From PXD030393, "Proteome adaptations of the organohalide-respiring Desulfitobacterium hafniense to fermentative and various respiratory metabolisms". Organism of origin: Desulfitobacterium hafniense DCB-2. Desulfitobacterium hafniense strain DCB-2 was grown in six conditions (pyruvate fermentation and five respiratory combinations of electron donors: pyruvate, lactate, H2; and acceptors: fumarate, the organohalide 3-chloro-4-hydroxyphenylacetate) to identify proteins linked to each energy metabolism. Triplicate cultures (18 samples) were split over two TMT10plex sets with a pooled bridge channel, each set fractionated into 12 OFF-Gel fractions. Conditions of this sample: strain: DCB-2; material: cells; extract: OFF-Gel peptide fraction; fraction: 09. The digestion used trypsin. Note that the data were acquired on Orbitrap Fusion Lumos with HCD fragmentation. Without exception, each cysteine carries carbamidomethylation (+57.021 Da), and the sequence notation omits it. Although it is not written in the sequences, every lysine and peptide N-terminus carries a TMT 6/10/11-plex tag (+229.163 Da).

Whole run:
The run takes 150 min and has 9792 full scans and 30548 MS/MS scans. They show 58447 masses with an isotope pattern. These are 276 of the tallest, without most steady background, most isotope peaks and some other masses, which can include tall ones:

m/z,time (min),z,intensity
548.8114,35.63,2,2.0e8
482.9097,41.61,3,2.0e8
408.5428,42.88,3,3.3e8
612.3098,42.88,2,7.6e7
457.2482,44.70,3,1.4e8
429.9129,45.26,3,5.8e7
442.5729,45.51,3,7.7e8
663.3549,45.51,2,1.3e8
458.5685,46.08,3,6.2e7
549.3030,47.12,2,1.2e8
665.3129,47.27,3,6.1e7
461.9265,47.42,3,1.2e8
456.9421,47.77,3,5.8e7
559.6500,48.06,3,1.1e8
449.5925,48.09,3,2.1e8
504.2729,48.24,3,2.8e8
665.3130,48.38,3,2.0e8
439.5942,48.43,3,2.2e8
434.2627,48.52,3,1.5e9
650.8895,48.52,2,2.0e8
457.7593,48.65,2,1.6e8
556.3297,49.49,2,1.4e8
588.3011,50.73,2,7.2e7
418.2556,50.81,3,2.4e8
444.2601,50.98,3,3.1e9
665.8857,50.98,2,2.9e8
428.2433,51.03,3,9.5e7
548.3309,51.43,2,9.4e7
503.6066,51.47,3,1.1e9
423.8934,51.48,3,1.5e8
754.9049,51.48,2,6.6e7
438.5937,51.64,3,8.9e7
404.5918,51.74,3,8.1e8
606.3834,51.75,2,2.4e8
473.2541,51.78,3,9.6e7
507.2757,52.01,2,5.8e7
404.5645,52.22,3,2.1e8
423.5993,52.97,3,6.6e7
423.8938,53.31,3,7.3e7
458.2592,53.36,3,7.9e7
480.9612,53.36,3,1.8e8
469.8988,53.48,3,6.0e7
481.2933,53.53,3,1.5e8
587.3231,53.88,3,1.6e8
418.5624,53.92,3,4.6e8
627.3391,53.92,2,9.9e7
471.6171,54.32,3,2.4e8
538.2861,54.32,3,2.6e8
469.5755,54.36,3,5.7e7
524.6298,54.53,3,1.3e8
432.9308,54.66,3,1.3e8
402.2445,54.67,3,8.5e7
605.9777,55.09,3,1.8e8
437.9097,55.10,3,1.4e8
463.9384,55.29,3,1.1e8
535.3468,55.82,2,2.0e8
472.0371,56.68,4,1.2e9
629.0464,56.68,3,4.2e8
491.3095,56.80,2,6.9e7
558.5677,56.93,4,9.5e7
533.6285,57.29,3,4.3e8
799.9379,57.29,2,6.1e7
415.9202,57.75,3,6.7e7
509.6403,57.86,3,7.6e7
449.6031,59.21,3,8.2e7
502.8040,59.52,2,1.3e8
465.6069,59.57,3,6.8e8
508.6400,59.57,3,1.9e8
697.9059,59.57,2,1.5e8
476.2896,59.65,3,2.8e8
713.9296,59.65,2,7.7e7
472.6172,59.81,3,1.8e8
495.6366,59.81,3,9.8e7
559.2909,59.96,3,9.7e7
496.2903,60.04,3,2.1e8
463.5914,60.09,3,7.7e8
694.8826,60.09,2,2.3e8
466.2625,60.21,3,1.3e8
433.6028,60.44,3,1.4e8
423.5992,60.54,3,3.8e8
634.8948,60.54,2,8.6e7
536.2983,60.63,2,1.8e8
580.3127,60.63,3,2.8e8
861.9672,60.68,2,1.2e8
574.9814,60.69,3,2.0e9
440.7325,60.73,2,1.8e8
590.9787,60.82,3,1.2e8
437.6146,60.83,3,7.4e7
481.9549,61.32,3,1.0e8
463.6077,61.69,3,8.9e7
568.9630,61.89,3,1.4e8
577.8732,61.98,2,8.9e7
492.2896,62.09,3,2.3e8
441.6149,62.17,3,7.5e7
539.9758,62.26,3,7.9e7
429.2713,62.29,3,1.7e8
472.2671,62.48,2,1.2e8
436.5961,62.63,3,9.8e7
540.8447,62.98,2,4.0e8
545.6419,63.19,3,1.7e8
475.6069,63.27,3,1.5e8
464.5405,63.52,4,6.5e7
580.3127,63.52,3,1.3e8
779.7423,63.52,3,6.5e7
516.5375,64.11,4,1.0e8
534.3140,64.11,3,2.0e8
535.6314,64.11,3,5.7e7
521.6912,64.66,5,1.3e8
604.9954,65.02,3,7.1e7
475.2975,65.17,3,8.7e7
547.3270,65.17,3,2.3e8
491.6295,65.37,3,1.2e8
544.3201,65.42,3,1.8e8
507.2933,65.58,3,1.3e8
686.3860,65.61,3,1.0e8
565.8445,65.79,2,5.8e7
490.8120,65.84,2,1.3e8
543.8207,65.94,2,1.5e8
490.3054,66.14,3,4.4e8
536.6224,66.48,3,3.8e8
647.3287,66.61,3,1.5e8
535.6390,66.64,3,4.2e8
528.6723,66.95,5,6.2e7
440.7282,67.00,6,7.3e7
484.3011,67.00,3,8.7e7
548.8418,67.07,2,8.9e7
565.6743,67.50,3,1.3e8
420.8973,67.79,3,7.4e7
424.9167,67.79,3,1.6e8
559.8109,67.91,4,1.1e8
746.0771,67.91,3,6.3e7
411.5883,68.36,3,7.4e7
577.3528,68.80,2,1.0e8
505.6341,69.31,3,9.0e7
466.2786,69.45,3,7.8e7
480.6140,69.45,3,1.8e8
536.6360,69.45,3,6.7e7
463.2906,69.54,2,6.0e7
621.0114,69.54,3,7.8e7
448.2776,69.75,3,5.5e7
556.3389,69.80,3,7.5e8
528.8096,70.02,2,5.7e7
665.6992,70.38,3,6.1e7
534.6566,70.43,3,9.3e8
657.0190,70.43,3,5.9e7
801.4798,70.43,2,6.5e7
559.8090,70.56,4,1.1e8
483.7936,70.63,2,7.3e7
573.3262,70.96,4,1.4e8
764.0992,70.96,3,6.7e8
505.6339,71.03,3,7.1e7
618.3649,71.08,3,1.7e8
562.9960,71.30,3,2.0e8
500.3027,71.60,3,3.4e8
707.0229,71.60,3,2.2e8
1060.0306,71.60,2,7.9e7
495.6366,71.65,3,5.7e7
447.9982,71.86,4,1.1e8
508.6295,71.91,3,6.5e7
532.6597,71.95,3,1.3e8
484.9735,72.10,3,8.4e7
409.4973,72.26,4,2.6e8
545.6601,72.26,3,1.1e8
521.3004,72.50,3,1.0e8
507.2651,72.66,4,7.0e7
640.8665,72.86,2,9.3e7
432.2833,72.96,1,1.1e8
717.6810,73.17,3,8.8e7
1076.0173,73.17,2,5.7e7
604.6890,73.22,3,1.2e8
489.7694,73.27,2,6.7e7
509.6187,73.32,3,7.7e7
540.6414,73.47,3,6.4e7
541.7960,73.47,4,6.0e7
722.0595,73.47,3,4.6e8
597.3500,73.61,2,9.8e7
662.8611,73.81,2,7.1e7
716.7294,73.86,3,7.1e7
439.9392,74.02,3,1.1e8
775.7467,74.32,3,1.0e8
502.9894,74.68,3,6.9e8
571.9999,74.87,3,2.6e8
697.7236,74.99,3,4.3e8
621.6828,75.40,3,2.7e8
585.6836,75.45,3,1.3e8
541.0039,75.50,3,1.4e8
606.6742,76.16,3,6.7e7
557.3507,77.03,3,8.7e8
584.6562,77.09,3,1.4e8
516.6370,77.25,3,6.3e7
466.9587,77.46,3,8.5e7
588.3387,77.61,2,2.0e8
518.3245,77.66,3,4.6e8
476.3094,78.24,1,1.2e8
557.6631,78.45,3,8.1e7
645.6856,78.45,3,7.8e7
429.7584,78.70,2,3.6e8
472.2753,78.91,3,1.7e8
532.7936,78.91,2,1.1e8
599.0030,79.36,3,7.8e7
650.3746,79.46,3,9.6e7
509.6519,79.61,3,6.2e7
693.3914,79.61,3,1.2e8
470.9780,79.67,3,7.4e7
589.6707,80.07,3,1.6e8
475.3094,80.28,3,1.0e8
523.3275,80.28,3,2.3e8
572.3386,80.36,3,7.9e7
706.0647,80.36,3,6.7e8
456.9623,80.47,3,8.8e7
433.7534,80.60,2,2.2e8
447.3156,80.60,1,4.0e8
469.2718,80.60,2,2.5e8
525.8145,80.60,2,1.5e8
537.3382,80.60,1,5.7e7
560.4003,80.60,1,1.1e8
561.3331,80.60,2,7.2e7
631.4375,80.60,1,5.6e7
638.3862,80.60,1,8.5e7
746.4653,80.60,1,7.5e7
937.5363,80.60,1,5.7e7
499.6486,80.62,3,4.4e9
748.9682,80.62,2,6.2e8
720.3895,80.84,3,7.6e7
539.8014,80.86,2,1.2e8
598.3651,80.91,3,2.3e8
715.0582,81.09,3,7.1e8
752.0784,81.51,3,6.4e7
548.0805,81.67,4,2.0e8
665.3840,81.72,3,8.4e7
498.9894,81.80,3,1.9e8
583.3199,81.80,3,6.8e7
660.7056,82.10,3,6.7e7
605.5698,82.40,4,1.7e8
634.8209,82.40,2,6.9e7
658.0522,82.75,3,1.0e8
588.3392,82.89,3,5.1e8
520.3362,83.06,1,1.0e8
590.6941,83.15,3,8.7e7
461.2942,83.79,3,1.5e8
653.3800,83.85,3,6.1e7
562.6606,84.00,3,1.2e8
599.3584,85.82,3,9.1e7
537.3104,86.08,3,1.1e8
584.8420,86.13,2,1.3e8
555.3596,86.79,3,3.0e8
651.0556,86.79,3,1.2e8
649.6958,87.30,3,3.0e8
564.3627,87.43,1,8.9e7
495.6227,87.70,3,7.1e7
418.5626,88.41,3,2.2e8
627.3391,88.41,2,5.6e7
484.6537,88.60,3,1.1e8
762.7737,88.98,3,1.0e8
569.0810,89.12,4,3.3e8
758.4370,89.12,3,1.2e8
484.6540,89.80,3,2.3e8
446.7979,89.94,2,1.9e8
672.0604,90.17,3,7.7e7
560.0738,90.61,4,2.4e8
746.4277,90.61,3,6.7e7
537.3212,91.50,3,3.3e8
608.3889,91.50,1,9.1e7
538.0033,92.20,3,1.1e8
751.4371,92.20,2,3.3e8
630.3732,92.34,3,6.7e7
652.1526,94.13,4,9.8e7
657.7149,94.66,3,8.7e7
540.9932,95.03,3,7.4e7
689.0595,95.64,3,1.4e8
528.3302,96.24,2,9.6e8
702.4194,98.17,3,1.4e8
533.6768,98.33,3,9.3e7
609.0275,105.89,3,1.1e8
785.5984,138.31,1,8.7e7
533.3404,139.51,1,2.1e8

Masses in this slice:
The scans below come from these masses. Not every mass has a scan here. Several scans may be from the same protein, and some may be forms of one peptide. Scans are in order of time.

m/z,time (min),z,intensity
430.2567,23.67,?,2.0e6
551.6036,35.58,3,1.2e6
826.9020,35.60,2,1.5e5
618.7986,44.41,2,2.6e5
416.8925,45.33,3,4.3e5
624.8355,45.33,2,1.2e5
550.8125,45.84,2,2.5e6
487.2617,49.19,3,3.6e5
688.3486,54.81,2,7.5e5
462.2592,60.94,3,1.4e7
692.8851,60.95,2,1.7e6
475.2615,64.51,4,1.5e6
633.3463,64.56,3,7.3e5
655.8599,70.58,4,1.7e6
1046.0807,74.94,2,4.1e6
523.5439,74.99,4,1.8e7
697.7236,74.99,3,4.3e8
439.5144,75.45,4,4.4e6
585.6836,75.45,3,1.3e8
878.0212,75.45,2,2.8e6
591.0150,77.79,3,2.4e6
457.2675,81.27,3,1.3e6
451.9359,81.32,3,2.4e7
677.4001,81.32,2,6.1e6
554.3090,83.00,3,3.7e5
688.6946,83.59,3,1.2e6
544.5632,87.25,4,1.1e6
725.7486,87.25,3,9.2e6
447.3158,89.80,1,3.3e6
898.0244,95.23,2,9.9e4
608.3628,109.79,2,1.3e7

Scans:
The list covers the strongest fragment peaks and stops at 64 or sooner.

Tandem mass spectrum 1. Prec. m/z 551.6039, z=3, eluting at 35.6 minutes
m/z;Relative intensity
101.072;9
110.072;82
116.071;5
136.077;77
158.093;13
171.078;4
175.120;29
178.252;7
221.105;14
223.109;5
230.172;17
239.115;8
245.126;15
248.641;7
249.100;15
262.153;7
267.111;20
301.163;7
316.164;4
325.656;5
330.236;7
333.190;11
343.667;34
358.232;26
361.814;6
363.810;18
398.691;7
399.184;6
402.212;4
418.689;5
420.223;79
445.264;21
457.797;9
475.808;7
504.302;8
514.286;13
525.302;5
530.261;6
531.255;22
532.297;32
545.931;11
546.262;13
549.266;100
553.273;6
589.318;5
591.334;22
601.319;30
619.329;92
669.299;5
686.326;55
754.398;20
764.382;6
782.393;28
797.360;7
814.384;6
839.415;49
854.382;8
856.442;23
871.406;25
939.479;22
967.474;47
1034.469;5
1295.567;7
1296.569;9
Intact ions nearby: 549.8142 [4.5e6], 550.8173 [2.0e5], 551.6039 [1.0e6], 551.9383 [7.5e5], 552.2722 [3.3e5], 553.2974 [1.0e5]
Identified fragments:
175.120	y1
262.153	y2
333.190	y3
420.223	y4
549.266	y5
686.326	y6
343.667	y6^2
814.384	y7
871.406	y8
1034.469	y9
1295.567	y12
358.232	b1
445.264	b2
532.297	b3
619.329	b4
782.393	b5
839.415	b6
967.474	b7
158.093	y1-17
245.126	y2-17
316.164	y3-17
402.212	y4-18
531.255	y5-18
669.299	y6-17
797.360	y7-17
398.691	y7-18^2
399.184	y7-17^2
854.382	y8-17
514.286	b3-18
601.319	b4-18
764.382	b5-18
330.236	a1
504.302	a3
591.334	a4
754.398	a5
939.479	a7
545.931	prec-17^3
239.115	HE-28 internal
249.100	HE-18 internal
267.111	HE internal
101.072	Q immonium
110.072	H immonium
136.077	Y immonium
230.172	tag ion
546.262	prec-17^3 M+1
1296.569	y12 M+1
Candidate: QSSSYGQHESASR (confidence 0.99)

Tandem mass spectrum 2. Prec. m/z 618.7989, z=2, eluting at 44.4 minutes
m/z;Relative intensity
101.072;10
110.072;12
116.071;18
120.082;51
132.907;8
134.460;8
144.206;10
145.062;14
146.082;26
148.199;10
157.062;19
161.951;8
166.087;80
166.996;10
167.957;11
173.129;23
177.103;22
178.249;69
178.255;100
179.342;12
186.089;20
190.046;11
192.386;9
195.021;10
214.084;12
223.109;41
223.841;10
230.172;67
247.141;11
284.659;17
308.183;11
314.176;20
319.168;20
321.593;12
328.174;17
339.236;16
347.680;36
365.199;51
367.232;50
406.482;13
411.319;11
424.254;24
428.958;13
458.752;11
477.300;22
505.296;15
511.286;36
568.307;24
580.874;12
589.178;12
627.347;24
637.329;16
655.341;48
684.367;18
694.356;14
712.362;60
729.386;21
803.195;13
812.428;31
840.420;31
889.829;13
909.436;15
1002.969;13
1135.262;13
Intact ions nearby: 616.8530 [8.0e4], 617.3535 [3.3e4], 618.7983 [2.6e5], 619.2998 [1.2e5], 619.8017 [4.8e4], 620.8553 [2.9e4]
Identified fragments:
166.087	y1
223.109	y2
367.232	b1
424.254	b2
511.286	b3
568.307	b4
655.341	b5
328.174	b5^2
712.362	b6
840.420	b7
637.329	b5-18
319.168	b5-18^2
694.356	b6-18
347.680	b6-18^2
909.436	b8-18
339.236	a1
627.347	a5
684.367	a6
812.428	a7
101.072	Q immonium
110.072	H immonium
120.082	F immonium
230.172	tag ion
Candidate: HGSGSGQSSGF (confidence 0.99)

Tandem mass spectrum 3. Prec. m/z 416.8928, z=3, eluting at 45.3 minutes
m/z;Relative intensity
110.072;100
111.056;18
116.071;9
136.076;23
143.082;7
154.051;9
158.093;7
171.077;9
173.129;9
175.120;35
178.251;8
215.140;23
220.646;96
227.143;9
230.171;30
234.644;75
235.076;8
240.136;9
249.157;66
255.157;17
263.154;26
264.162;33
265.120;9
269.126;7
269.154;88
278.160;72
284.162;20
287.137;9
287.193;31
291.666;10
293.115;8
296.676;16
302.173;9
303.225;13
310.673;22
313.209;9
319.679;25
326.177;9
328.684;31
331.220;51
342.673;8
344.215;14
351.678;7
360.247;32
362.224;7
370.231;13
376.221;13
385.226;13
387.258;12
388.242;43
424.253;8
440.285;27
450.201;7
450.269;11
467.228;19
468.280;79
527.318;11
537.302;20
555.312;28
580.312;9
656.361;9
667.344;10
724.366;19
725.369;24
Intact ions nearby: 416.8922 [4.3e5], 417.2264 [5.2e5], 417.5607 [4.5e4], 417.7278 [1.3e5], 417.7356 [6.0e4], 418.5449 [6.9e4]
Identified fragments:
175.120	y1
467.228	y3
580.312	y4
667.344	y5
724.366	y6
287.193	b1
388.242	b2
263.154	b3^2
291.666	b4^2
158.093	y1-17
287.137	y2-17
450.201	y3-17
370.231	b2-18
326.177	b5-18^2
360.247	a2
110.072	H immonium
136.076	Y immonium
230.171	tag ion
Candidate: GTHGSLYER (confidence 0.99)

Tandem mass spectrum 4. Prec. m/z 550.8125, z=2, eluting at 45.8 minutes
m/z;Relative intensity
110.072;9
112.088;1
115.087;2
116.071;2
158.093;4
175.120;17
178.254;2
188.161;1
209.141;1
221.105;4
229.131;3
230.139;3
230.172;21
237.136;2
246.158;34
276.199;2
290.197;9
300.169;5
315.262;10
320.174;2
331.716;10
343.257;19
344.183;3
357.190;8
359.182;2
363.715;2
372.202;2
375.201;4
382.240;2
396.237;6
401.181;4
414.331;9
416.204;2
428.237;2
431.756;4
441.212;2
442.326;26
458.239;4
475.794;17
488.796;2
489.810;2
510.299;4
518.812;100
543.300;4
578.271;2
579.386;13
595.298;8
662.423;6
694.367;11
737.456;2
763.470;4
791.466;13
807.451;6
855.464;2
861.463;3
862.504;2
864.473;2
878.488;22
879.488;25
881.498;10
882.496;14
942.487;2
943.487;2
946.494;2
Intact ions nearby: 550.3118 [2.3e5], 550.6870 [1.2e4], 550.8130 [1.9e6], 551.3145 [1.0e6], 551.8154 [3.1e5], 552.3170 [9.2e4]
Identified fragments:
175.120	y1
246.158	y2
375.201	y3
343.257	b1
442.326	b2
579.386	b3
363.715	b4^2
855.464	b5
428.237	b5^2
158.093	y1-17
229.131	y2-17
357.190	y3-18
458.239	y4-64
595.298	y5-64
694.367	y6-64
662.423	b4-64
791.466	b5-64
862.504	b6-64
315.262	a1
414.331	a2
518.812	prec-64^2
110.072	H immonium
112.088	R-17 immonium
230.172	tag ion
Candidate: LVHM[+15.9949]EAR (confidence 0.99)

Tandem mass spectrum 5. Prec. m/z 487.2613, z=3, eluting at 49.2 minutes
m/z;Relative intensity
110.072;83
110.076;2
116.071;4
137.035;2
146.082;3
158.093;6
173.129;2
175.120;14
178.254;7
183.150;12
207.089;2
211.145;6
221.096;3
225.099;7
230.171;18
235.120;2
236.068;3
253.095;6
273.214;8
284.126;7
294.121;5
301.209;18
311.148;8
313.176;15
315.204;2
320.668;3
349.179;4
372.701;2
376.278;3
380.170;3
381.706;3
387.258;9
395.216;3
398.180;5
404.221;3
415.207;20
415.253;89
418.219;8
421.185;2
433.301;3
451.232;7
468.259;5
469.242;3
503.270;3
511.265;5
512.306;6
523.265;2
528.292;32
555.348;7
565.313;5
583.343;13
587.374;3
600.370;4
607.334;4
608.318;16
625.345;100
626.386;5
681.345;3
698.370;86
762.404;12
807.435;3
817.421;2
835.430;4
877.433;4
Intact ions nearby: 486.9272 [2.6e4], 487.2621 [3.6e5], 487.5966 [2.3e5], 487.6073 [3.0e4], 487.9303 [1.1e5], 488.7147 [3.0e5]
Identified fragments:
175.120	y1
415.207	y3
528.292	y4
625.345	y5
313.176	y5^2
762.404	y6
381.706	y6^2
877.433	y7
523.265	y9^2
349.179	y9^3
301.209	b1
415.253	b2
512.306	b3
583.343	b4
698.370	b5
835.430	b6
418.219	b6^2
158.093	y1-17
311.148	y2-17
398.180	y3-17
511.265	y4-17
607.334	y5-18
608.318	y5-17
372.701	y6-18^2
681.345	b5-17
817.421	b6-18
273.214	a1
387.258	a2
555.348	a4
807.435	a6
183.150	PL-28 internal
211.145	PL internal
225.099	DH-28 internal
235.120	HP internal
253.095	DH internal
284.126	PAD internal
421.185	PADH internal
451.232	PLSH[+15.9949] internal
110.072	H immonium
230.171	tag ion
Candidate: ANPADHPLSH[+15.9949]R (confidence 0.75)

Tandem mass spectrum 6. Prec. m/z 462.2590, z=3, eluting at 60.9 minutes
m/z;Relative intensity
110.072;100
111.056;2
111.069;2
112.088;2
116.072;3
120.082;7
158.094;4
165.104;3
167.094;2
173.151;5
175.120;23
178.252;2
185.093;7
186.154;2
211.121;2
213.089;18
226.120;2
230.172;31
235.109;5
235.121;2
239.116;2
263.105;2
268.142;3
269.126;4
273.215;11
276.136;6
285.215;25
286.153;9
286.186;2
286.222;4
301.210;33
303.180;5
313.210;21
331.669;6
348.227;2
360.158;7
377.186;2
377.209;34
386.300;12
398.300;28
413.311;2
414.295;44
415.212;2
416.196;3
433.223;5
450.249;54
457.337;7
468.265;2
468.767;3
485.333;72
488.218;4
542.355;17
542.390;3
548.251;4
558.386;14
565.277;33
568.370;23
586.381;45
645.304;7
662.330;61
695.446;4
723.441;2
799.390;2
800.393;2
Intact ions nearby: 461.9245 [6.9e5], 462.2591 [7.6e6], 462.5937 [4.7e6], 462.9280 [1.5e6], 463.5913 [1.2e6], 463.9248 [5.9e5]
Identified fragments:
175.120	y1
303.180	y2
450.249	y3
565.277	y4
662.330	y5
331.669	y5^2
799.390	y6
301.210	b1
414.295	b2
485.333	b3
586.381	b4
723.441	b5
468.265	b7^2
158.094	y1-17
286.153	y2-17
433.223	y3-17
548.251	y4-17
645.304	y5-17
568.370	b4-18
273.215	a1
386.300	a2
457.337	a3
558.386	a4
695.446	a5
185.093	PD-28 internal
211.121	TH-28 internal
213.089	PD internal
235.109	DF-28 internal
235.121	HP internal
239.116	TH internal
263.105	DF internal
276.136	FQ internal
360.158	PDF internal
488.218	PDFQ internal
110.072	H immonium
112.088	R-17 immonium
120.082	F immonium
230.172	tag ion
800.393	y6 M+1
Candidate: AIATHPDFQR (confidence 0.99)

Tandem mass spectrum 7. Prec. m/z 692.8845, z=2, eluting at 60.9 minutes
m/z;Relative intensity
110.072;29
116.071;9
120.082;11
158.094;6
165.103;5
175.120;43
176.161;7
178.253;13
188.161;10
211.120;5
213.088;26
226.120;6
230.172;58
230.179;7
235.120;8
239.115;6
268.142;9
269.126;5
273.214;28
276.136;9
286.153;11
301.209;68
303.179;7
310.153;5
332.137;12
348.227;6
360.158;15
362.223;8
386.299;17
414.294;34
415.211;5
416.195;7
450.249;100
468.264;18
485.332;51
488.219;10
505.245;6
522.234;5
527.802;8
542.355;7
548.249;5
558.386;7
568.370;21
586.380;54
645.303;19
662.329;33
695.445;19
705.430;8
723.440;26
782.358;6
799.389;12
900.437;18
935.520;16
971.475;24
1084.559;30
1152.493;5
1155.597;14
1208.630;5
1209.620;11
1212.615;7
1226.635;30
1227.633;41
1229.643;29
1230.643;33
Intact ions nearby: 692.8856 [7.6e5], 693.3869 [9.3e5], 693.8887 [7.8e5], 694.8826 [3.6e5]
The same neutral mass as scan 6, at another charge and at about the same time. The peaks in common include scan 6's b4, b5, b7^2, y1, y2, y3, y5 and y6.
Identified fragments:
175.120	y1
303.179	y2
450.249	y3
662.329	y5
799.389	y6
900.437	y7
971.475	y8
1084.559	y9
301.209	b1
414.294	b2
485.332	b3
586.380	b4
723.440	b5
362.223	b5^2
935.520	b7
468.264	b7^2
158.094	y1-17
286.153	y2-17
548.249	y4-17
645.303	y5-17
782.358	y6-17
568.370	b4-18
705.430	b5-18
273.214	a1
386.299	a2
558.386	a4
695.445	a5
211.120	TH-28 internal
213.088	PD internal
235.120	HP internal
239.115	TH internal
276.136	FQ internal
310.153	ATH internal
360.158	PDF internal
488.219	PDFQ internal
110.072	H immonium
120.082	F immonium
230.172	tag ion
Candidate: AIATHPDFQR (confidence 0.99)

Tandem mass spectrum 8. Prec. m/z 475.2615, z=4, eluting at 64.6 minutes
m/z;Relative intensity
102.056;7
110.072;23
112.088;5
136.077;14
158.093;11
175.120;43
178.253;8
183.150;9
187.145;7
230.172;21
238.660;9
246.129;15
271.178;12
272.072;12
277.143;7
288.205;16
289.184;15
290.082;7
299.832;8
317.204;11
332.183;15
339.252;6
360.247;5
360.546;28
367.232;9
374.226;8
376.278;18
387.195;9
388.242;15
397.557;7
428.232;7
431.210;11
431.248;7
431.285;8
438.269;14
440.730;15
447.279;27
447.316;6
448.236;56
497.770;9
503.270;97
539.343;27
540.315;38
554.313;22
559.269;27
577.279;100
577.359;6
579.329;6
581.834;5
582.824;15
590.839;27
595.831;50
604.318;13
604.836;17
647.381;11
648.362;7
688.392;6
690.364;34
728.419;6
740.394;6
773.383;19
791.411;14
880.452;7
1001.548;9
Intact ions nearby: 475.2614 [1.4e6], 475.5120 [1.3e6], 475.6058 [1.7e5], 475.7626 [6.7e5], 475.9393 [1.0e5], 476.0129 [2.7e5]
Identified fragments:
175.120	y1
288.205	y2
448.236	y3
577.279	y4
690.364	y5
791.411	y6
1001.548	y8
579.329	y9^2
317.204	b1
388.242	b2
503.270	b3
604.318	b4
299.832	b6^3
497.770	b7^2
332.183	b7^3
554.313	b8^2
604.836	b9^2
158.093	y1-17
271.178	y2-17
431.210	y3-17
559.269	y4-18
880.452	b6-17
440.730	b6-17^2
595.831	b9-18^2
360.247	a2
272.072	EC-18 internal
290.082	EC internal
102.056	E immonium
110.072	H immonium
112.088	R-17 immonium
230.172	tag ion
Candidate: SADTHRPITIECLR (confidence 0.99)

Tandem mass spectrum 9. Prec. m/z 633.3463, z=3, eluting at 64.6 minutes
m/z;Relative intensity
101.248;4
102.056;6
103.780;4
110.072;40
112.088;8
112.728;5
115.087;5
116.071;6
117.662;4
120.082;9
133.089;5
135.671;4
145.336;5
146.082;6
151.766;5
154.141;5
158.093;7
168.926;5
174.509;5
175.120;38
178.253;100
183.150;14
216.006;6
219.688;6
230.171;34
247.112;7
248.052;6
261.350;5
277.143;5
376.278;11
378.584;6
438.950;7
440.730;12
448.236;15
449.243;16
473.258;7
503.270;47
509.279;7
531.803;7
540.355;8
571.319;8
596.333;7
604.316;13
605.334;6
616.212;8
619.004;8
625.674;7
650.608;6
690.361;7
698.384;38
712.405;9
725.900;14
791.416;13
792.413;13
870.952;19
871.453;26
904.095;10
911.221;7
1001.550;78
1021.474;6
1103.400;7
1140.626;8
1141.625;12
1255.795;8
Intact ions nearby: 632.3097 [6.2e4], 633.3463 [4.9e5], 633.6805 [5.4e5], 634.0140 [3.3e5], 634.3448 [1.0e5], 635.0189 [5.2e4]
Same neutral mass as scan 8, at another charge and at about the same time. The peaks in common include that scan's b3, b4, y1, y3, y5, y6 and y8.
Identified fragments:
175.120	y1
448.236	y3
690.361	y5
791.416	y6
1001.550	y8
698.384	y11^2
503.270	b3
604.316	b4
449.243	b6^2
725.900	b11^2
158.093	y1-17
1140.626	y9-17
440.730	b6-17^2
102.056	E immonium
110.072	H immonium
112.088	R-17 immonium
230.171	tag ion
Candidate: SADTHRPITIECLR (confidence 0.99)

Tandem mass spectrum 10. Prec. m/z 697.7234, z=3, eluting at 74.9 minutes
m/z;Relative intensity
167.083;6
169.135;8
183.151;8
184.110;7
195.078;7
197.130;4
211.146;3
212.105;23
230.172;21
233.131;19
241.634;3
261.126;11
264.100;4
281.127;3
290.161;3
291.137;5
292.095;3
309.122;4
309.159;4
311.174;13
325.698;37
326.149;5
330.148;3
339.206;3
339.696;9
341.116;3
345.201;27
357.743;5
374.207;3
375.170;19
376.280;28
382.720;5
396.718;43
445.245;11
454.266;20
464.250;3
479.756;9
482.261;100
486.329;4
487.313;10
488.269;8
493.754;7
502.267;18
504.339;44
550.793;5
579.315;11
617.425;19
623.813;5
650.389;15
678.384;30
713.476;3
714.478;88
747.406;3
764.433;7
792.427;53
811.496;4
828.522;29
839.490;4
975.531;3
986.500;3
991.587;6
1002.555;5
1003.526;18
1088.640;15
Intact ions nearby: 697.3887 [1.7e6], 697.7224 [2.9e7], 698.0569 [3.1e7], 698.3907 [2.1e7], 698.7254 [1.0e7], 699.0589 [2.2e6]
Identified fragments:
376.280	y1
504.339	y2
617.425	y3
714.478	y4
357.743	y4^2
828.522	y5
991.587	y6
1088.640	y7
345.201	b1
482.261	b2
241.634	b2^2
579.315	b3
290.161	b3^2
678.384	b4
339.696	b4^2
792.427	b5
396.718	b5^2
445.245	b6^2
1003.526	b7
502.267	b7^2
550.793	b8^2
486.329	y2-18
487.313	y2-17
811.496	y5-17
464.250	b2-18
986.500	b7-17
493.754	b7-17^2
623.813	b9-17^2
454.266	a2
650.389	a4
764.433	a5
975.531	a7
169.135	PV-28 internal
183.151	PL-28 internal
184.110	NP-28 internal
197.130	PV internal
211.146	PL internal
212.105	NP internal
233.131	PY-28 internal
261.126	PY internal
309.159	PNP internal
311.174	PVN internal
326.149	NPN internal
339.206	PLQ internal
375.170	NPY internal
230.172	tag ion
Candidate: DHPVNPNPYNPLQK (confidence 0.99)

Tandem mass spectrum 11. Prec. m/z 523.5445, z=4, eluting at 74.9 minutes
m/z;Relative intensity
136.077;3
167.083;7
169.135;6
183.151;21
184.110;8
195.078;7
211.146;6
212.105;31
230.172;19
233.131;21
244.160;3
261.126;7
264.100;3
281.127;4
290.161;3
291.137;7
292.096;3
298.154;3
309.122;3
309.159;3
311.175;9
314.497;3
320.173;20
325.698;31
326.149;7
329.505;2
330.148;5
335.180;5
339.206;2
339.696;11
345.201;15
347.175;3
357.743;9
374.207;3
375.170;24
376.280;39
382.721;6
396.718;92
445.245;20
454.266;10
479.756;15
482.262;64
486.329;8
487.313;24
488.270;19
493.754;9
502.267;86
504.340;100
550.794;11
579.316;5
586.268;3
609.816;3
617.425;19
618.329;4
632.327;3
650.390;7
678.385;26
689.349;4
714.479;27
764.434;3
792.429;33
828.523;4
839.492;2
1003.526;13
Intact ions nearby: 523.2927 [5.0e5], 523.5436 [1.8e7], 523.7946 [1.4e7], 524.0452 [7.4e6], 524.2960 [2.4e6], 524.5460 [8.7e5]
Same neutral mass as scan 10, in a different charge state and at about the same time. Shared peaks include that scan's b7^2, b8^2, y1, y2, y3, y4, y4^2 and y5.
Identified fragments:
376.280	y1
504.340	y2
617.425	y3
714.479	y4
357.743	y4^2
828.523	y5
345.201	b1
482.262	b2
579.316	b3
290.161	b3^2
678.385	b4
339.696	b4^2
792.429	b5
396.718	b5^2
445.245	b6^2
1003.526	b7
502.267	b7^2
550.794	b8^2
632.327	b9^2
689.349	b10^2
486.329	y2-18
487.313	y2-17
244.160	y2-17^2
493.754	b7-17^2
454.266	a2
650.390	a4
764.434	a5
183.151	PL-28 internal
184.110	NP-28 internal
211.146	PL internal
212.105	NP internal
233.131	PY-28 internal
261.126	PY internal
309.159	PNP internal
311.175	PVN internal
326.149	NPN internal
339.206	PLQ internal
375.170	NPY internal
586.268	PNPYN internal
136.077	Y immonium
230.172	tag ion
Candidate: DHPVNPNPYNPLQK (confidence 0.99)

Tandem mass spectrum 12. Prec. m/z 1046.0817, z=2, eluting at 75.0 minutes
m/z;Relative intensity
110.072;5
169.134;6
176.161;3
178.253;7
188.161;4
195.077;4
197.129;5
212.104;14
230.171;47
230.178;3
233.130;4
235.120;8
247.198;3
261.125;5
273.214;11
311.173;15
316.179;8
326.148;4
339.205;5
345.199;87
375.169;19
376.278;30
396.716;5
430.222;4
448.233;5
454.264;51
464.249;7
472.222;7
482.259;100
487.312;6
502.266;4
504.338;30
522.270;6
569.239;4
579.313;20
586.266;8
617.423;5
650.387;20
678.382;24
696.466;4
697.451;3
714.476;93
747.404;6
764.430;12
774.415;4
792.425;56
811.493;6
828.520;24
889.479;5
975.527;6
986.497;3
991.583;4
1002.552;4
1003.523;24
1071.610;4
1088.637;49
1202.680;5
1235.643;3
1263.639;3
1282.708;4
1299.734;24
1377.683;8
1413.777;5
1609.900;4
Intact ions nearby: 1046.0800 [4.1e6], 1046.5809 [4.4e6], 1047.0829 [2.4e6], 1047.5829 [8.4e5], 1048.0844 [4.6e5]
Same neutral mass as scan 11, at another charge and at about the same time. Recurring here: scan 11's b5, b7, b7^2, y1, y2, y3, y4 and y5.
Identified fragments:
376.278	y1
504.338	y2
617.423	y3
714.476	y4
828.520	y5
991.583	y6
1088.637	y7
1202.680	y8
1299.734	y9
1413.777	y10
1609.900	y12
345.199	b1
482.259	b2
579.313	b3
678.382	b4
792.425	b5
889.479	b6
1003.523	b7
502.266	b7^2
1263.639	b9
1377.683	b10
487.312	y2-17
696.466	y4-18
697.451	y4-17
811.493	y5-17
1071.610	y7-17
1282.708	y9-17
464.249	b2-18
774.415	b5-18
986.497	b7-17
454.264	a2
650.387	a4
764.430	a5
975.527	a7
1235.643	a9
169.134	PV-28 internal
197.129	PV internal
212.104	NP internal
233.130	PY-28 internal
235.120	HP internal
261.125	PY internal
311.173	PVN internal
326.148	NPN internal
339.205	PLQ internal
375.169	NPY internal
448.233	HPVN internal
472.222	PNPY internal
522.270	PVNPN internal
586.266	PNPYN internal
110.072	H immonium
230.171	tag ion
Candidate: DHPVNPNPYNPLQK (confidence 0.99)

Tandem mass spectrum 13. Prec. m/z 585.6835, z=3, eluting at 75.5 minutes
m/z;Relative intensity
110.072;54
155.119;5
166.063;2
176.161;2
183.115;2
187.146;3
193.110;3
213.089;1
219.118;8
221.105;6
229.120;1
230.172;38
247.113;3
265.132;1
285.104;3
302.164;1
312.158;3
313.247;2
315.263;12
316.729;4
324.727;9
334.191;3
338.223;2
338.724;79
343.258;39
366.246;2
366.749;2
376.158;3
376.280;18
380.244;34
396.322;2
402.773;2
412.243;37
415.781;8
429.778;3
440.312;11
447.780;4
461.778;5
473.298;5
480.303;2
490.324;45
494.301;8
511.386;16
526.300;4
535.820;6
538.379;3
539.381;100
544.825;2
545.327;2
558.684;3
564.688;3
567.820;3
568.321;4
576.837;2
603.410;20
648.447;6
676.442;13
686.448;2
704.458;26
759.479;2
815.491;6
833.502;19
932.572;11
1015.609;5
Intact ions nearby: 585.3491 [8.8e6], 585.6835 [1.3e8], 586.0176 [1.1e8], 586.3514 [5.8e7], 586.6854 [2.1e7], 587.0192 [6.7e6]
Identified fragments:
376.280	y1
490.324	y2
603.410	y3
704.458	y4
833.502	y5
932.572	y6
343.258	b1
440.312	b2
539.381	b3
676.442	b4
338.724	b4^2
412.243	b5^2
461.778	b6^2
526.300	b7^2
473.298	y2-17
686.448	y4-18
815.491	y5-18
1015.609	y7-64
759.479	b5-64
567.820	b8-18^2
315.263	a1
511.386	a3
648.447	a4
219.118	M[+15.9949]V-28 internal
229.120	VE internal
247.113	M[+15.9949]V internal
285.104	HM[+15.9949] internal
334.191	PVH internal
376.158	M[+15.9949]VE internal
110.072	H immonium
230.172	tag ion
568.321	b8-18^2 M+1
Candidate: IPVHM[+15.9949]VETINK (confidence 0.99)

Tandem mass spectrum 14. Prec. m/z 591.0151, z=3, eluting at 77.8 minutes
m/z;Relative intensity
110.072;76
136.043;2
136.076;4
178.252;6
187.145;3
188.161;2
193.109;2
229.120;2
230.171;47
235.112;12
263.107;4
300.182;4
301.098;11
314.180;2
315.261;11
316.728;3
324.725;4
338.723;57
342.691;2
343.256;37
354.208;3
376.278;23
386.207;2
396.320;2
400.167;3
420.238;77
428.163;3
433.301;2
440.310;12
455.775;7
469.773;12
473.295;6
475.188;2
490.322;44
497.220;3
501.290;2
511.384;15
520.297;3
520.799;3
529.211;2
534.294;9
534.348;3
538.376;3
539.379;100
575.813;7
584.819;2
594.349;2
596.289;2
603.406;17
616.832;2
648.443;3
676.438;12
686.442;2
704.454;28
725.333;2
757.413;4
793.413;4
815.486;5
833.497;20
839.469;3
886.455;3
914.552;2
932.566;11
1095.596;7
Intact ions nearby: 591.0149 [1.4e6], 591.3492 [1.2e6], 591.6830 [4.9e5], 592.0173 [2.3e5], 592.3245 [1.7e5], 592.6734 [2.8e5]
Against scan 13, this peptide measures about 15.99 Da heavier. The peaks in common include that scan's b4, b4^2, y1, y2, y3, y4, y5 and y6. Shifted by that mass, divided by the ion's charge: that scan's b5^2 to 420.238, b6^2 to 469.773, b7^2 to 534.294.
Identified fragments:
376.278	y1
490.322	y2
603.406	y3
704.454	y4
833.497	y5
932.566	y6
1095.596	y7
616.832	y8^2
343.256	b1
440.310	b2
539.379	b3
676.438	b4
338.723	b4^2
839.469	b5
420.238	b5^2
469.773	b6^2
534.294	b7^2
584.819	b8^2
473.295	y2-17
686.442	y4-18
815.486	y5-18
914.552	y6-18
575.813	b8-18^2
315.261	a1
511.384	a3
648.443	a4
229.120	VE internal
235.112	M[+31.9898]V-28 internal
263.107	M[+31.9898]V internal
301.098	HM[+31.9898] internal
400.167	VHM[+31.9898] internal
497.220	PVHM[+31.9898] internal
529.211	HM[+31.9898]VE internal
596.289	PVHM[+31.9898]V internal
725.333	PVHM[+31.9898]VE internal
110.072	H immonium
230.171	tag ion
Candidate: IPVHM[+31.9898]VETINK (confidence 0.90)

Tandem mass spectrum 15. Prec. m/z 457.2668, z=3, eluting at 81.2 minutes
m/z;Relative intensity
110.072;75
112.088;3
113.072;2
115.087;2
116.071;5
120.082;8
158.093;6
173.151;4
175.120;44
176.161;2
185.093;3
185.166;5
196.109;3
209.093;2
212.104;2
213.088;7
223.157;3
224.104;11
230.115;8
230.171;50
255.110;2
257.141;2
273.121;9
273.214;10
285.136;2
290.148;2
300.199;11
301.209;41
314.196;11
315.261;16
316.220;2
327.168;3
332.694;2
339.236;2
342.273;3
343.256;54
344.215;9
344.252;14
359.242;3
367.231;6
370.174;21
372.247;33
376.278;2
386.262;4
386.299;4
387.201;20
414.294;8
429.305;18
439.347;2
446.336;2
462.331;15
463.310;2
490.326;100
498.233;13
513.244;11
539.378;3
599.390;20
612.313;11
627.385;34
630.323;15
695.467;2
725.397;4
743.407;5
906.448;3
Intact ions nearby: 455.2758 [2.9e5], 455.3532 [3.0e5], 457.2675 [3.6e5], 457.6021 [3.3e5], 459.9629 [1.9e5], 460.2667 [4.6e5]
Identified fragments: no ion series assigned
Candidate: no confident match

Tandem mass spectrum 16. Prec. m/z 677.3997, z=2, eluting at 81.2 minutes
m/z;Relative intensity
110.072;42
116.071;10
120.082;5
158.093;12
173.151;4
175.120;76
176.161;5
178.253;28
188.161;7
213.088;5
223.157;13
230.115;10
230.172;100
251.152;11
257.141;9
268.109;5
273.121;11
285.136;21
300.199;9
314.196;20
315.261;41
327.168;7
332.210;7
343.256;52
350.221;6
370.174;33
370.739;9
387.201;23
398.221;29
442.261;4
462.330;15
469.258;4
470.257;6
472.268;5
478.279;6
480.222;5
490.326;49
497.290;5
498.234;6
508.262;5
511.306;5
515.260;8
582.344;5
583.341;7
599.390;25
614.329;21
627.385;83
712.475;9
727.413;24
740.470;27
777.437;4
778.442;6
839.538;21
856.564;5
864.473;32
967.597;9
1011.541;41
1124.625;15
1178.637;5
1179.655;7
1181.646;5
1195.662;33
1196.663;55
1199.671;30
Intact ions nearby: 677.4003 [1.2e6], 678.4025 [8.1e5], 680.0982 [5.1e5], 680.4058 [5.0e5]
Identified fragments:
175.120	y1
387.201	y3
515.260	y4
614.329	y5
727.413	y6
864.473	y7
1011.541	y8
343.256	b1
490.326	b2
627.385	b3
740.470	b4
370.739	b4^2
839.538	b5
967.597	b6
158.093	y1-17
273.121	y2-17
370.174	y3-17
498.234	y4-17
315.261	a1
462.330	a2
599.390	a3
712.475	a4
213.088	PD internal
223.157	HI-28 internal
251.152	HI internal
257.141	FH-28 internal
285.136	FH internal
350.221	HIV internal
398.221	FHI internal
478.279	HIVQ internal
497.290	FHIV internal
110.072	H immonium
120.082	F immonium
230.172	tag ion
Candidate: LFHIVQPDR (confidence 0.99)

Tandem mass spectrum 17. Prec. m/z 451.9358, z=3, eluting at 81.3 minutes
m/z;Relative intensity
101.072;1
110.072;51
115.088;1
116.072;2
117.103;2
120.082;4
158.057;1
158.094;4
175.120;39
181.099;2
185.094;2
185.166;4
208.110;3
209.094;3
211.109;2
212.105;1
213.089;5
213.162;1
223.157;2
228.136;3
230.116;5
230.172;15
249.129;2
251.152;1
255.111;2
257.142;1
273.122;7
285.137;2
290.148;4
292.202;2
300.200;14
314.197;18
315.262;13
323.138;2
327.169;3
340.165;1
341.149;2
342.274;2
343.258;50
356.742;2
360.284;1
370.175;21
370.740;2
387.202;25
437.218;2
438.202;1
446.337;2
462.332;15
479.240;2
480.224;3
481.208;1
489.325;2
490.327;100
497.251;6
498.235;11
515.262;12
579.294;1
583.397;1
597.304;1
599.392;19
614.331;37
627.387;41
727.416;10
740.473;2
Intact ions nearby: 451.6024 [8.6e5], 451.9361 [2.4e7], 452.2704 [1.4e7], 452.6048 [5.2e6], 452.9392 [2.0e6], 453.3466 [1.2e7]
Same neutral mass as scan 16, in a different charge state and at about the same time. Recurring here: that scan's b3, b4, b4^2, y1, y3, y4, y5 and y6.
Identified fragments:
175.120	y1
290.148	y2
387.202	y3
515.262	y4
614.331	y5
727.416	y6
343.258	b1
490.327	b2
627.387	b3
314.197	b3^2
740.473	b4
370.740	b4^2
158.094	y1-17
273.122	y2-17
370.175	y3-17
497.251	y4-18
498.235	y4-17
249.129	y4-18^2
597.304	y5-17
315.262	a1
462.332	a2
599.392	a3
185.094	PD-28 internal
185.166	IV-28 internal
213.089	PD internal
213.162	IV internal
223.157	HI-28 internal
228.136	VQ internal
251.152	HI internal
257.142	FH-28 internal
285.137	FH internal
341.149	QPD internal
101.072	Q immonium
110.072	H immonium
120.082	F immonium
230.172	tag ion
Candidate: LFHIVQPDR (confidence 0.99)

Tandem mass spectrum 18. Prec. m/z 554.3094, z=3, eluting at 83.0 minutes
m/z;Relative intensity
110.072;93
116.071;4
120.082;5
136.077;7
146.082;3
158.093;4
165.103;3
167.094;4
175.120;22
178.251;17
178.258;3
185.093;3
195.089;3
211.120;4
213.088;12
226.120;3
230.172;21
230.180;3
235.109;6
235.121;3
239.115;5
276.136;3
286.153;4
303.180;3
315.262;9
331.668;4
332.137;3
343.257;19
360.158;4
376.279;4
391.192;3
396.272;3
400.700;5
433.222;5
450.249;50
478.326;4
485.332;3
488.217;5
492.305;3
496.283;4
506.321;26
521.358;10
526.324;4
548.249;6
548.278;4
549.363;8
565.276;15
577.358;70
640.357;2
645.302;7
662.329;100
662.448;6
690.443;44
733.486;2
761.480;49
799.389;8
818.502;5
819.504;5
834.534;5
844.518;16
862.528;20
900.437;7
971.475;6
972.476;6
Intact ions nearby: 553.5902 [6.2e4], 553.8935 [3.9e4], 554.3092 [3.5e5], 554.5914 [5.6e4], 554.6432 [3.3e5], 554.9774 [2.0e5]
Relative to scan 6, the neutral mass is about 276.15 Da heavier. Recurring here: that scan's y1, y2, y3, y4, y5, y5^2 and y6. Shifted by that mass: that scan's b1 to 577.358 (b3 here), b2 to 690.443 (b4 here), b3 to 761.480 (b5 here), b4 to 862.528 (b6 here).
Identified fragments:
175.120	y1
303.180	y2
450.249	y3
565.276	y4
662.329	y5
331.668	y5^2
799.389	y6
900.437	y7
971.475	y8
343.257	b1
506.321	b2
577.358	b3
690.443	b4
761.480	b5
862.528	b6
158.093	y1-17
286.153	y2-17
433.222	y3-17
548.249	y4-17
645.302	y5-17
391.192	y6-18^2
844.518	b6-18
315.262	a1
478.326	a2
549.363	a3
662.448	a4
733.486	a5
834.534	a6
185.093	PD-28 internal
211.120	TH-28 internal
213.088	PD internal
235.109	YA internal
235.121	HP internal
239.115	TH internal
276.136	FQ internal
360.158	PDF internal
488.217	PDFQ internal
110.072	H immonium
120.082	F immonium
136.077	Y immonium
230.172	tag ion
972.476	y8 M+1
Candidate: LYAIATHPDFQR (confidence 0.99)

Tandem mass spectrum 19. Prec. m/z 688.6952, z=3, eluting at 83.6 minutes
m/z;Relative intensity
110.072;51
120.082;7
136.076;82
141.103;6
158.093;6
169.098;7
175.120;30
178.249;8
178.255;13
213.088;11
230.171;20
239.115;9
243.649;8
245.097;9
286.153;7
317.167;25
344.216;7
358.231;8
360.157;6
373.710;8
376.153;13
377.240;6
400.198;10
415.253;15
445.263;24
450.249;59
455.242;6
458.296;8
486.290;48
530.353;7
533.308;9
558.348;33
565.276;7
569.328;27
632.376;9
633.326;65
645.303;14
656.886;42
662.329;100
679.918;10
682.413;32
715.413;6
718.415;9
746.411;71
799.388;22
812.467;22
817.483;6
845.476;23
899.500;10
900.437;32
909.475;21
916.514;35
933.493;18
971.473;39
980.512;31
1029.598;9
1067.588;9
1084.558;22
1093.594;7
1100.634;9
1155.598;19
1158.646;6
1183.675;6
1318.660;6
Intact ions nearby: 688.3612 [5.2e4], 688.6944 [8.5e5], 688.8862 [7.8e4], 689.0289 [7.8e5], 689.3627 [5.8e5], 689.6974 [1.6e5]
Against scan 18, the neutral mass is about 403.16 Da heavier. Recurring here: that scan's y1, y3, y4, y5, y6, y7 and y8. Moved by the same mass: that scan's b1 to 746.411 (b5 here), b2 to 909.475 (b6 here), b3 to 980.512 (b7 here), b4 to 1093.594 (b8 here).
Identified fragments:
175.120	y1
450.249	y3
565.276	y4
662.329	y5
799.388	y6
400.198	y6^2
900.437	y7
971.473	y8
1084.558	y9
1155.598	y10
1318.660	y11
358.231	b1
415.253	b2
486.290	b3
633.326	b4
746.411	b5
909.475	b6
980.512	b7
1093.594	b8
158.093	y1-17
286.153	y2-17
645.303	y5-17
569.328	b4-64
682.413	b5-64
845.476	b6-64
916.514	b7-64
1029.598	b8-64
1100.634	b9-64
458.296	a3
718.415	a5
213.088	PD internal
239.115	TH internal
360.157	PDF internal
110.072	H immonium
120.082	F immonium
136.076	Y immonium
230.171	tag ion
Candidate: QGAM[+15.9949]LYAIATHPDFQR (confidence 0.99)

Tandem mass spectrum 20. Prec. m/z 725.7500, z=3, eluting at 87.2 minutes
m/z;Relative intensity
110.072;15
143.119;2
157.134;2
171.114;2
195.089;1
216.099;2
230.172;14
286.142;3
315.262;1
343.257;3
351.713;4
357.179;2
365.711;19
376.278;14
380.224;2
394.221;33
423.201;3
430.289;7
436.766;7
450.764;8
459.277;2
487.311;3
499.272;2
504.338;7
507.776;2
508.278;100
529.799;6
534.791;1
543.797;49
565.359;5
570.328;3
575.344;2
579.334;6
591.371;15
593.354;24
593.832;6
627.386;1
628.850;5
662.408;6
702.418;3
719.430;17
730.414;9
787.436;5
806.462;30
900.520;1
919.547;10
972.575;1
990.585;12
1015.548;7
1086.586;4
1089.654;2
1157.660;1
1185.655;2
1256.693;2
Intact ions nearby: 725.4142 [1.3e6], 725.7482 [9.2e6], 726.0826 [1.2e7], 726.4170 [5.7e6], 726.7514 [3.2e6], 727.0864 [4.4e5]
Identified fragments:
376.278	y1
504.338	y2
591.371	y3
662.408	y4
719.430	y5
806.462	y6
919.547	y7
990.585	y8
1089.654	y9
343.257	b1
430.289	b2
593.354	b3
730.414	b4
365.711	b4^2
787.436	b5
394.221	b5^2
900.520	b6
450.764	b6^2
1015.548	b7
508.278	b7^2
1086.586	b8
543.797	b8^2
1185.655	b9
1256.693	b10
628.850	b10^2
487.311	y2-17
972.575	y8-18
575.344	b3-18
499.272	b7-18^2
534.791	b8-18^2
315.262	a1
565.359	a3
702.418	a4
1157.660	a9
143.119	GL-28 internal
171.114	GL internal
195.089	HG internal
216.099	SQ internal
286.142	GLD internal
357.179	GLDA internal
423.201	HGLD internal
110.072	H immonium
230.172	tag ion
Candidate: LSYHGLDAVAISGASQK (confidence 0.99)

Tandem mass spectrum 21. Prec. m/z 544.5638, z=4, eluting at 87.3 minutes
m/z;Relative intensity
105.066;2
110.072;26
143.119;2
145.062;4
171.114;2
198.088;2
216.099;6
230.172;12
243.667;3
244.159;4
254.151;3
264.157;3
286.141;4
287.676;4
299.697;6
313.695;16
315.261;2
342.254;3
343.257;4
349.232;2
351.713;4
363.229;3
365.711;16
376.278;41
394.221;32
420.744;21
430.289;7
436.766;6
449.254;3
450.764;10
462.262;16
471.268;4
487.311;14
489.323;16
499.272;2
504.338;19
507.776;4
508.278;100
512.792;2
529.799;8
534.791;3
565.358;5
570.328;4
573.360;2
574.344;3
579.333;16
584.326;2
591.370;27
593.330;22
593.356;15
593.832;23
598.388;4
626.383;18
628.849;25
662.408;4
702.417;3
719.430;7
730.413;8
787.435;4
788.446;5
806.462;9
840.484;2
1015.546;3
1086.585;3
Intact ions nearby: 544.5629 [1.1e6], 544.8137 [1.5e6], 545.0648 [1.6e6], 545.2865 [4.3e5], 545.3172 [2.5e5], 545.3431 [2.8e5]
The same neutral mass as scan 20, at another charge and at about the same time. Shared peaks include that scan's b8, b10^2, y1, y2, y3, y4, y5 and y6.
Identified fragments:
376.278	y1
504.338	y2
591.370	y3
662.408	y4
719.430	y5
806.462	y6
343.257	b1
430.289	b2
593.356	b3
730.413	b4
365.711	b4^2
787.435	b5
394.221	b5^2
450.764	b6^2
1015.546	b7
508.278	b7^2
1086.585	b8
593.330	b9^2
628.849	b10^2
487.311	y2-17
244.159	y2-17^2
573.360	y3-18
574.344	y3-17
287.676	y3-17^2
788.446	y6-18
499.272	b7-18^2
534.791	b8-18^2
584.326	b9-18^2
315.261	a1
565.358	a3
702.417	a4
143.119	GL-28 internal
145.062	SG internal
171.114	GL internal
198.088	SQ-18 internal
216.099	SQ internal
286.141	GLD internal
110.072	H immonium
230.172	tag ion
593.832	b9^2 M+1
Candidate: LSYHGLDAVAISGASQK (confidence 0.99)

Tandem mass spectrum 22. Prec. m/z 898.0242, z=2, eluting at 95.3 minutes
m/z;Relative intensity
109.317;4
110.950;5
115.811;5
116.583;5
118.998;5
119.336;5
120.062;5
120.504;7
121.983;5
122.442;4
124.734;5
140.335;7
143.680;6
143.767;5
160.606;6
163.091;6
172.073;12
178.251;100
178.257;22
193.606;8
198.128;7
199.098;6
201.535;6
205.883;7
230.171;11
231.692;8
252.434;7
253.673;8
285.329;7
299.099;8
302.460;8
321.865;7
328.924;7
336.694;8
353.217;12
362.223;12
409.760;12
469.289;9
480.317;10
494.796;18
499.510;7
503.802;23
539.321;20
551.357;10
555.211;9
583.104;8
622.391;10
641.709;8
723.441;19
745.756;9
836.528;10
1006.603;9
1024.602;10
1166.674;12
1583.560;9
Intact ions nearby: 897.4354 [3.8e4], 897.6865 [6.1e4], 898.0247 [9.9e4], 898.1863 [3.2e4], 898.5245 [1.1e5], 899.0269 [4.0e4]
Identified fragments:
480.317	b2
551.357	b3
622.391	b4
723.441	b5
836.528	b6
1024.602	b8
1166.674	b10
1006.603	b8-18
503.802	b8-18^2
539.321	b9-18^2
230.171	tag ion
Candidate: HLAATITSAAIIGNVN (confidence 0.85)

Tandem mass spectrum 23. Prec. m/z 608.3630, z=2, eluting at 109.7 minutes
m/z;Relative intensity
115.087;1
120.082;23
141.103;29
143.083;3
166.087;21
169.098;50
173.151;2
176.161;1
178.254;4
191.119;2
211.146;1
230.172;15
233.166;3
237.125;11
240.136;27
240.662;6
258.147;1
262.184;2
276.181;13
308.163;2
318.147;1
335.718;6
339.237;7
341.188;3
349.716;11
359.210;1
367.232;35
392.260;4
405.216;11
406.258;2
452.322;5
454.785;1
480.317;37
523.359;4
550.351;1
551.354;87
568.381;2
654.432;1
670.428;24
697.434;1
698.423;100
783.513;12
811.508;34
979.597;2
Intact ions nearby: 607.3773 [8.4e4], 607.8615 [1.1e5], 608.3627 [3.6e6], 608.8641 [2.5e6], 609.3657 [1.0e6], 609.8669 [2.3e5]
Identified fragments:
166.087	y1
237.125	y2
308.163	y3
405.216	y4
367.232	b1
480.317	b2
551.354	b3
698.423	b4
349.716	b4^2
811.508	b5
406.258	b5^2
454.785	b6^2
979.597	b7
339.237	a1
452.322	a2
523.359	a3
670.428	a4
783.513	a5
115.087	AA-28 internal
141.103	PA-28 internal
143.083	AA internal
169.098	PA internal
211.146	IP internal
240.136	PAA internal
120.082	F immonium
230.172	tag ion
Candidate: HLAFIPAAF (confidence 0.99)

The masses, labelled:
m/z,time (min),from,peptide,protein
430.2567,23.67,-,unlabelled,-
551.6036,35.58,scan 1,QSSSYGQHESASR,"HRNR of Homo sapiens, a contaminant"
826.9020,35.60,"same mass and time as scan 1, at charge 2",QSSSYGQHESASR,"HRNR of Homo sapiens, a contaminant"
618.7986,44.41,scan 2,HGSGSGQSSGF,"HRNR of Homo sapiens, a contaminant"
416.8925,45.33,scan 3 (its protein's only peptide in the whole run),GTHGSLYER,ABC transporter related (B8FZ98) (rests on one peptide)
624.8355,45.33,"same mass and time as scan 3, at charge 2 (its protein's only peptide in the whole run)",GTHGSLYER,ABC transporter related (B8FZ98) (rests on one peptide)
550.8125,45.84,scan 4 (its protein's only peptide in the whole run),LVHM[+15.9949]EAR,clpB (rests on one peptide)
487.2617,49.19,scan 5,ANPADHPLSH[+15.9949]R (uncertain),"Ni/Fe-hydrogenase, b-type cytochrome subunit (B8FWF5), if the peptide is right"
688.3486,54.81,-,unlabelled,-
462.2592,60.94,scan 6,AIATHPDFQR,GCN5-related N-acetyltransferase (B8FTH8)
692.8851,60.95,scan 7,AIATHPDFQR,GCN5-related N-acetyltransferase (B8FTH8)
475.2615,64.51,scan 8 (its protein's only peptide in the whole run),SADTHRPITIECLR,"RNA methyltransferase, TrmA family (B8FPA8) (rests on one peptide)"
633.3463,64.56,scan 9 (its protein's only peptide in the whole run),SADTHRPITIECLR,"RNA methyltransferase, TrmA family (B8FPA8) (rests on one peptide)"
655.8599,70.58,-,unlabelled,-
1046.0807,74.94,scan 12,DHPVNPNPYNPLQK,"Ni/Fe-hydrogenase, b-type cytochrome subunit (B8FWF5)"
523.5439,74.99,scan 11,DHPVNPNPYNPLQK,"Ni/Fe-hydrogenase, b-type cytochrome subunit (B8FWF5)"
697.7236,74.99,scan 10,DHPVNPNPYNPLQK,"Ni/Fe-hydrogenase, b-type cytochrome subunit (B8FWF5)"
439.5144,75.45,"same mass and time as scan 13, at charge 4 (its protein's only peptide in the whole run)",IPVHM[+15.9949]VETINK,sigA (rests on one peptide)
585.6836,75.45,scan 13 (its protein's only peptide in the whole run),IPVHM[+15.9949]VETINK,sigA (rests on one peptide)
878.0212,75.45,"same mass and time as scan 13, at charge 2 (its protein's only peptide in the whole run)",IPVHM[+15.9949]VETINK,sigA (rests on one peptide)
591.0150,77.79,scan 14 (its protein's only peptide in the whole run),IPVHM[+31.9898]VETINK,sigA (rests on one peptide)
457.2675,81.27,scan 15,unlabelled,-
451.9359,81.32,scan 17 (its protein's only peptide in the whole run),LFHIVQPDR,panC (rests on one peptide)
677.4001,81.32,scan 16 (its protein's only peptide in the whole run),LFHIVQPDR,panC (rests on one peptide)
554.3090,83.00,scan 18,LYAIATHPDFQR,GCN5-related N-acetyltransferase (B8FTH8)
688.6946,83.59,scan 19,QGAM[+15.9949]LYAIATHPDFQR,GCN5-related N-acetyltransferase (B8FTH8)
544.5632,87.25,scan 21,LSYHGLDAVAISGASQK,DEAD/DEAH box helicase domain protein (B8FYM7)
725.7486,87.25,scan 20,LSYHGLDAVAISGASQK,DEAD/DEAH box helicase domain protein (B8FYM7)
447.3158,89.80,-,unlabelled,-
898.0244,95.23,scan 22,HLAATITSAAIIGNVN,DEAD/DEAH box helicase domain protein (B8FYM7)
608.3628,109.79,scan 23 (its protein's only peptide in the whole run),HLAFIPAAF,LUD domain-containing protein (B8G1M7) (rests on one peptide)

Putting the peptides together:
- Scans 1 and 2: 2 peptides of Hornerin (HRNR, Q86YZ3, Homo sapiens), a common contaminant. These scans cover residues 221-231 and 396-408 of its 2850 residues.
- Scans 6, 7, 18 and 19: 3 peptides of GCN5-related N-acetyltransferase (Dhaf_2383, B8FTH8). These scans cover residues 74-89 of its 302 residues.
- Scans 20, 21 and 22: 2 peptides of DEAD/DEAH box helicase domain protein (Dhaf_2927, B8FYM7). These scans cover residues 102-117 and 268-284 of its 443 residues.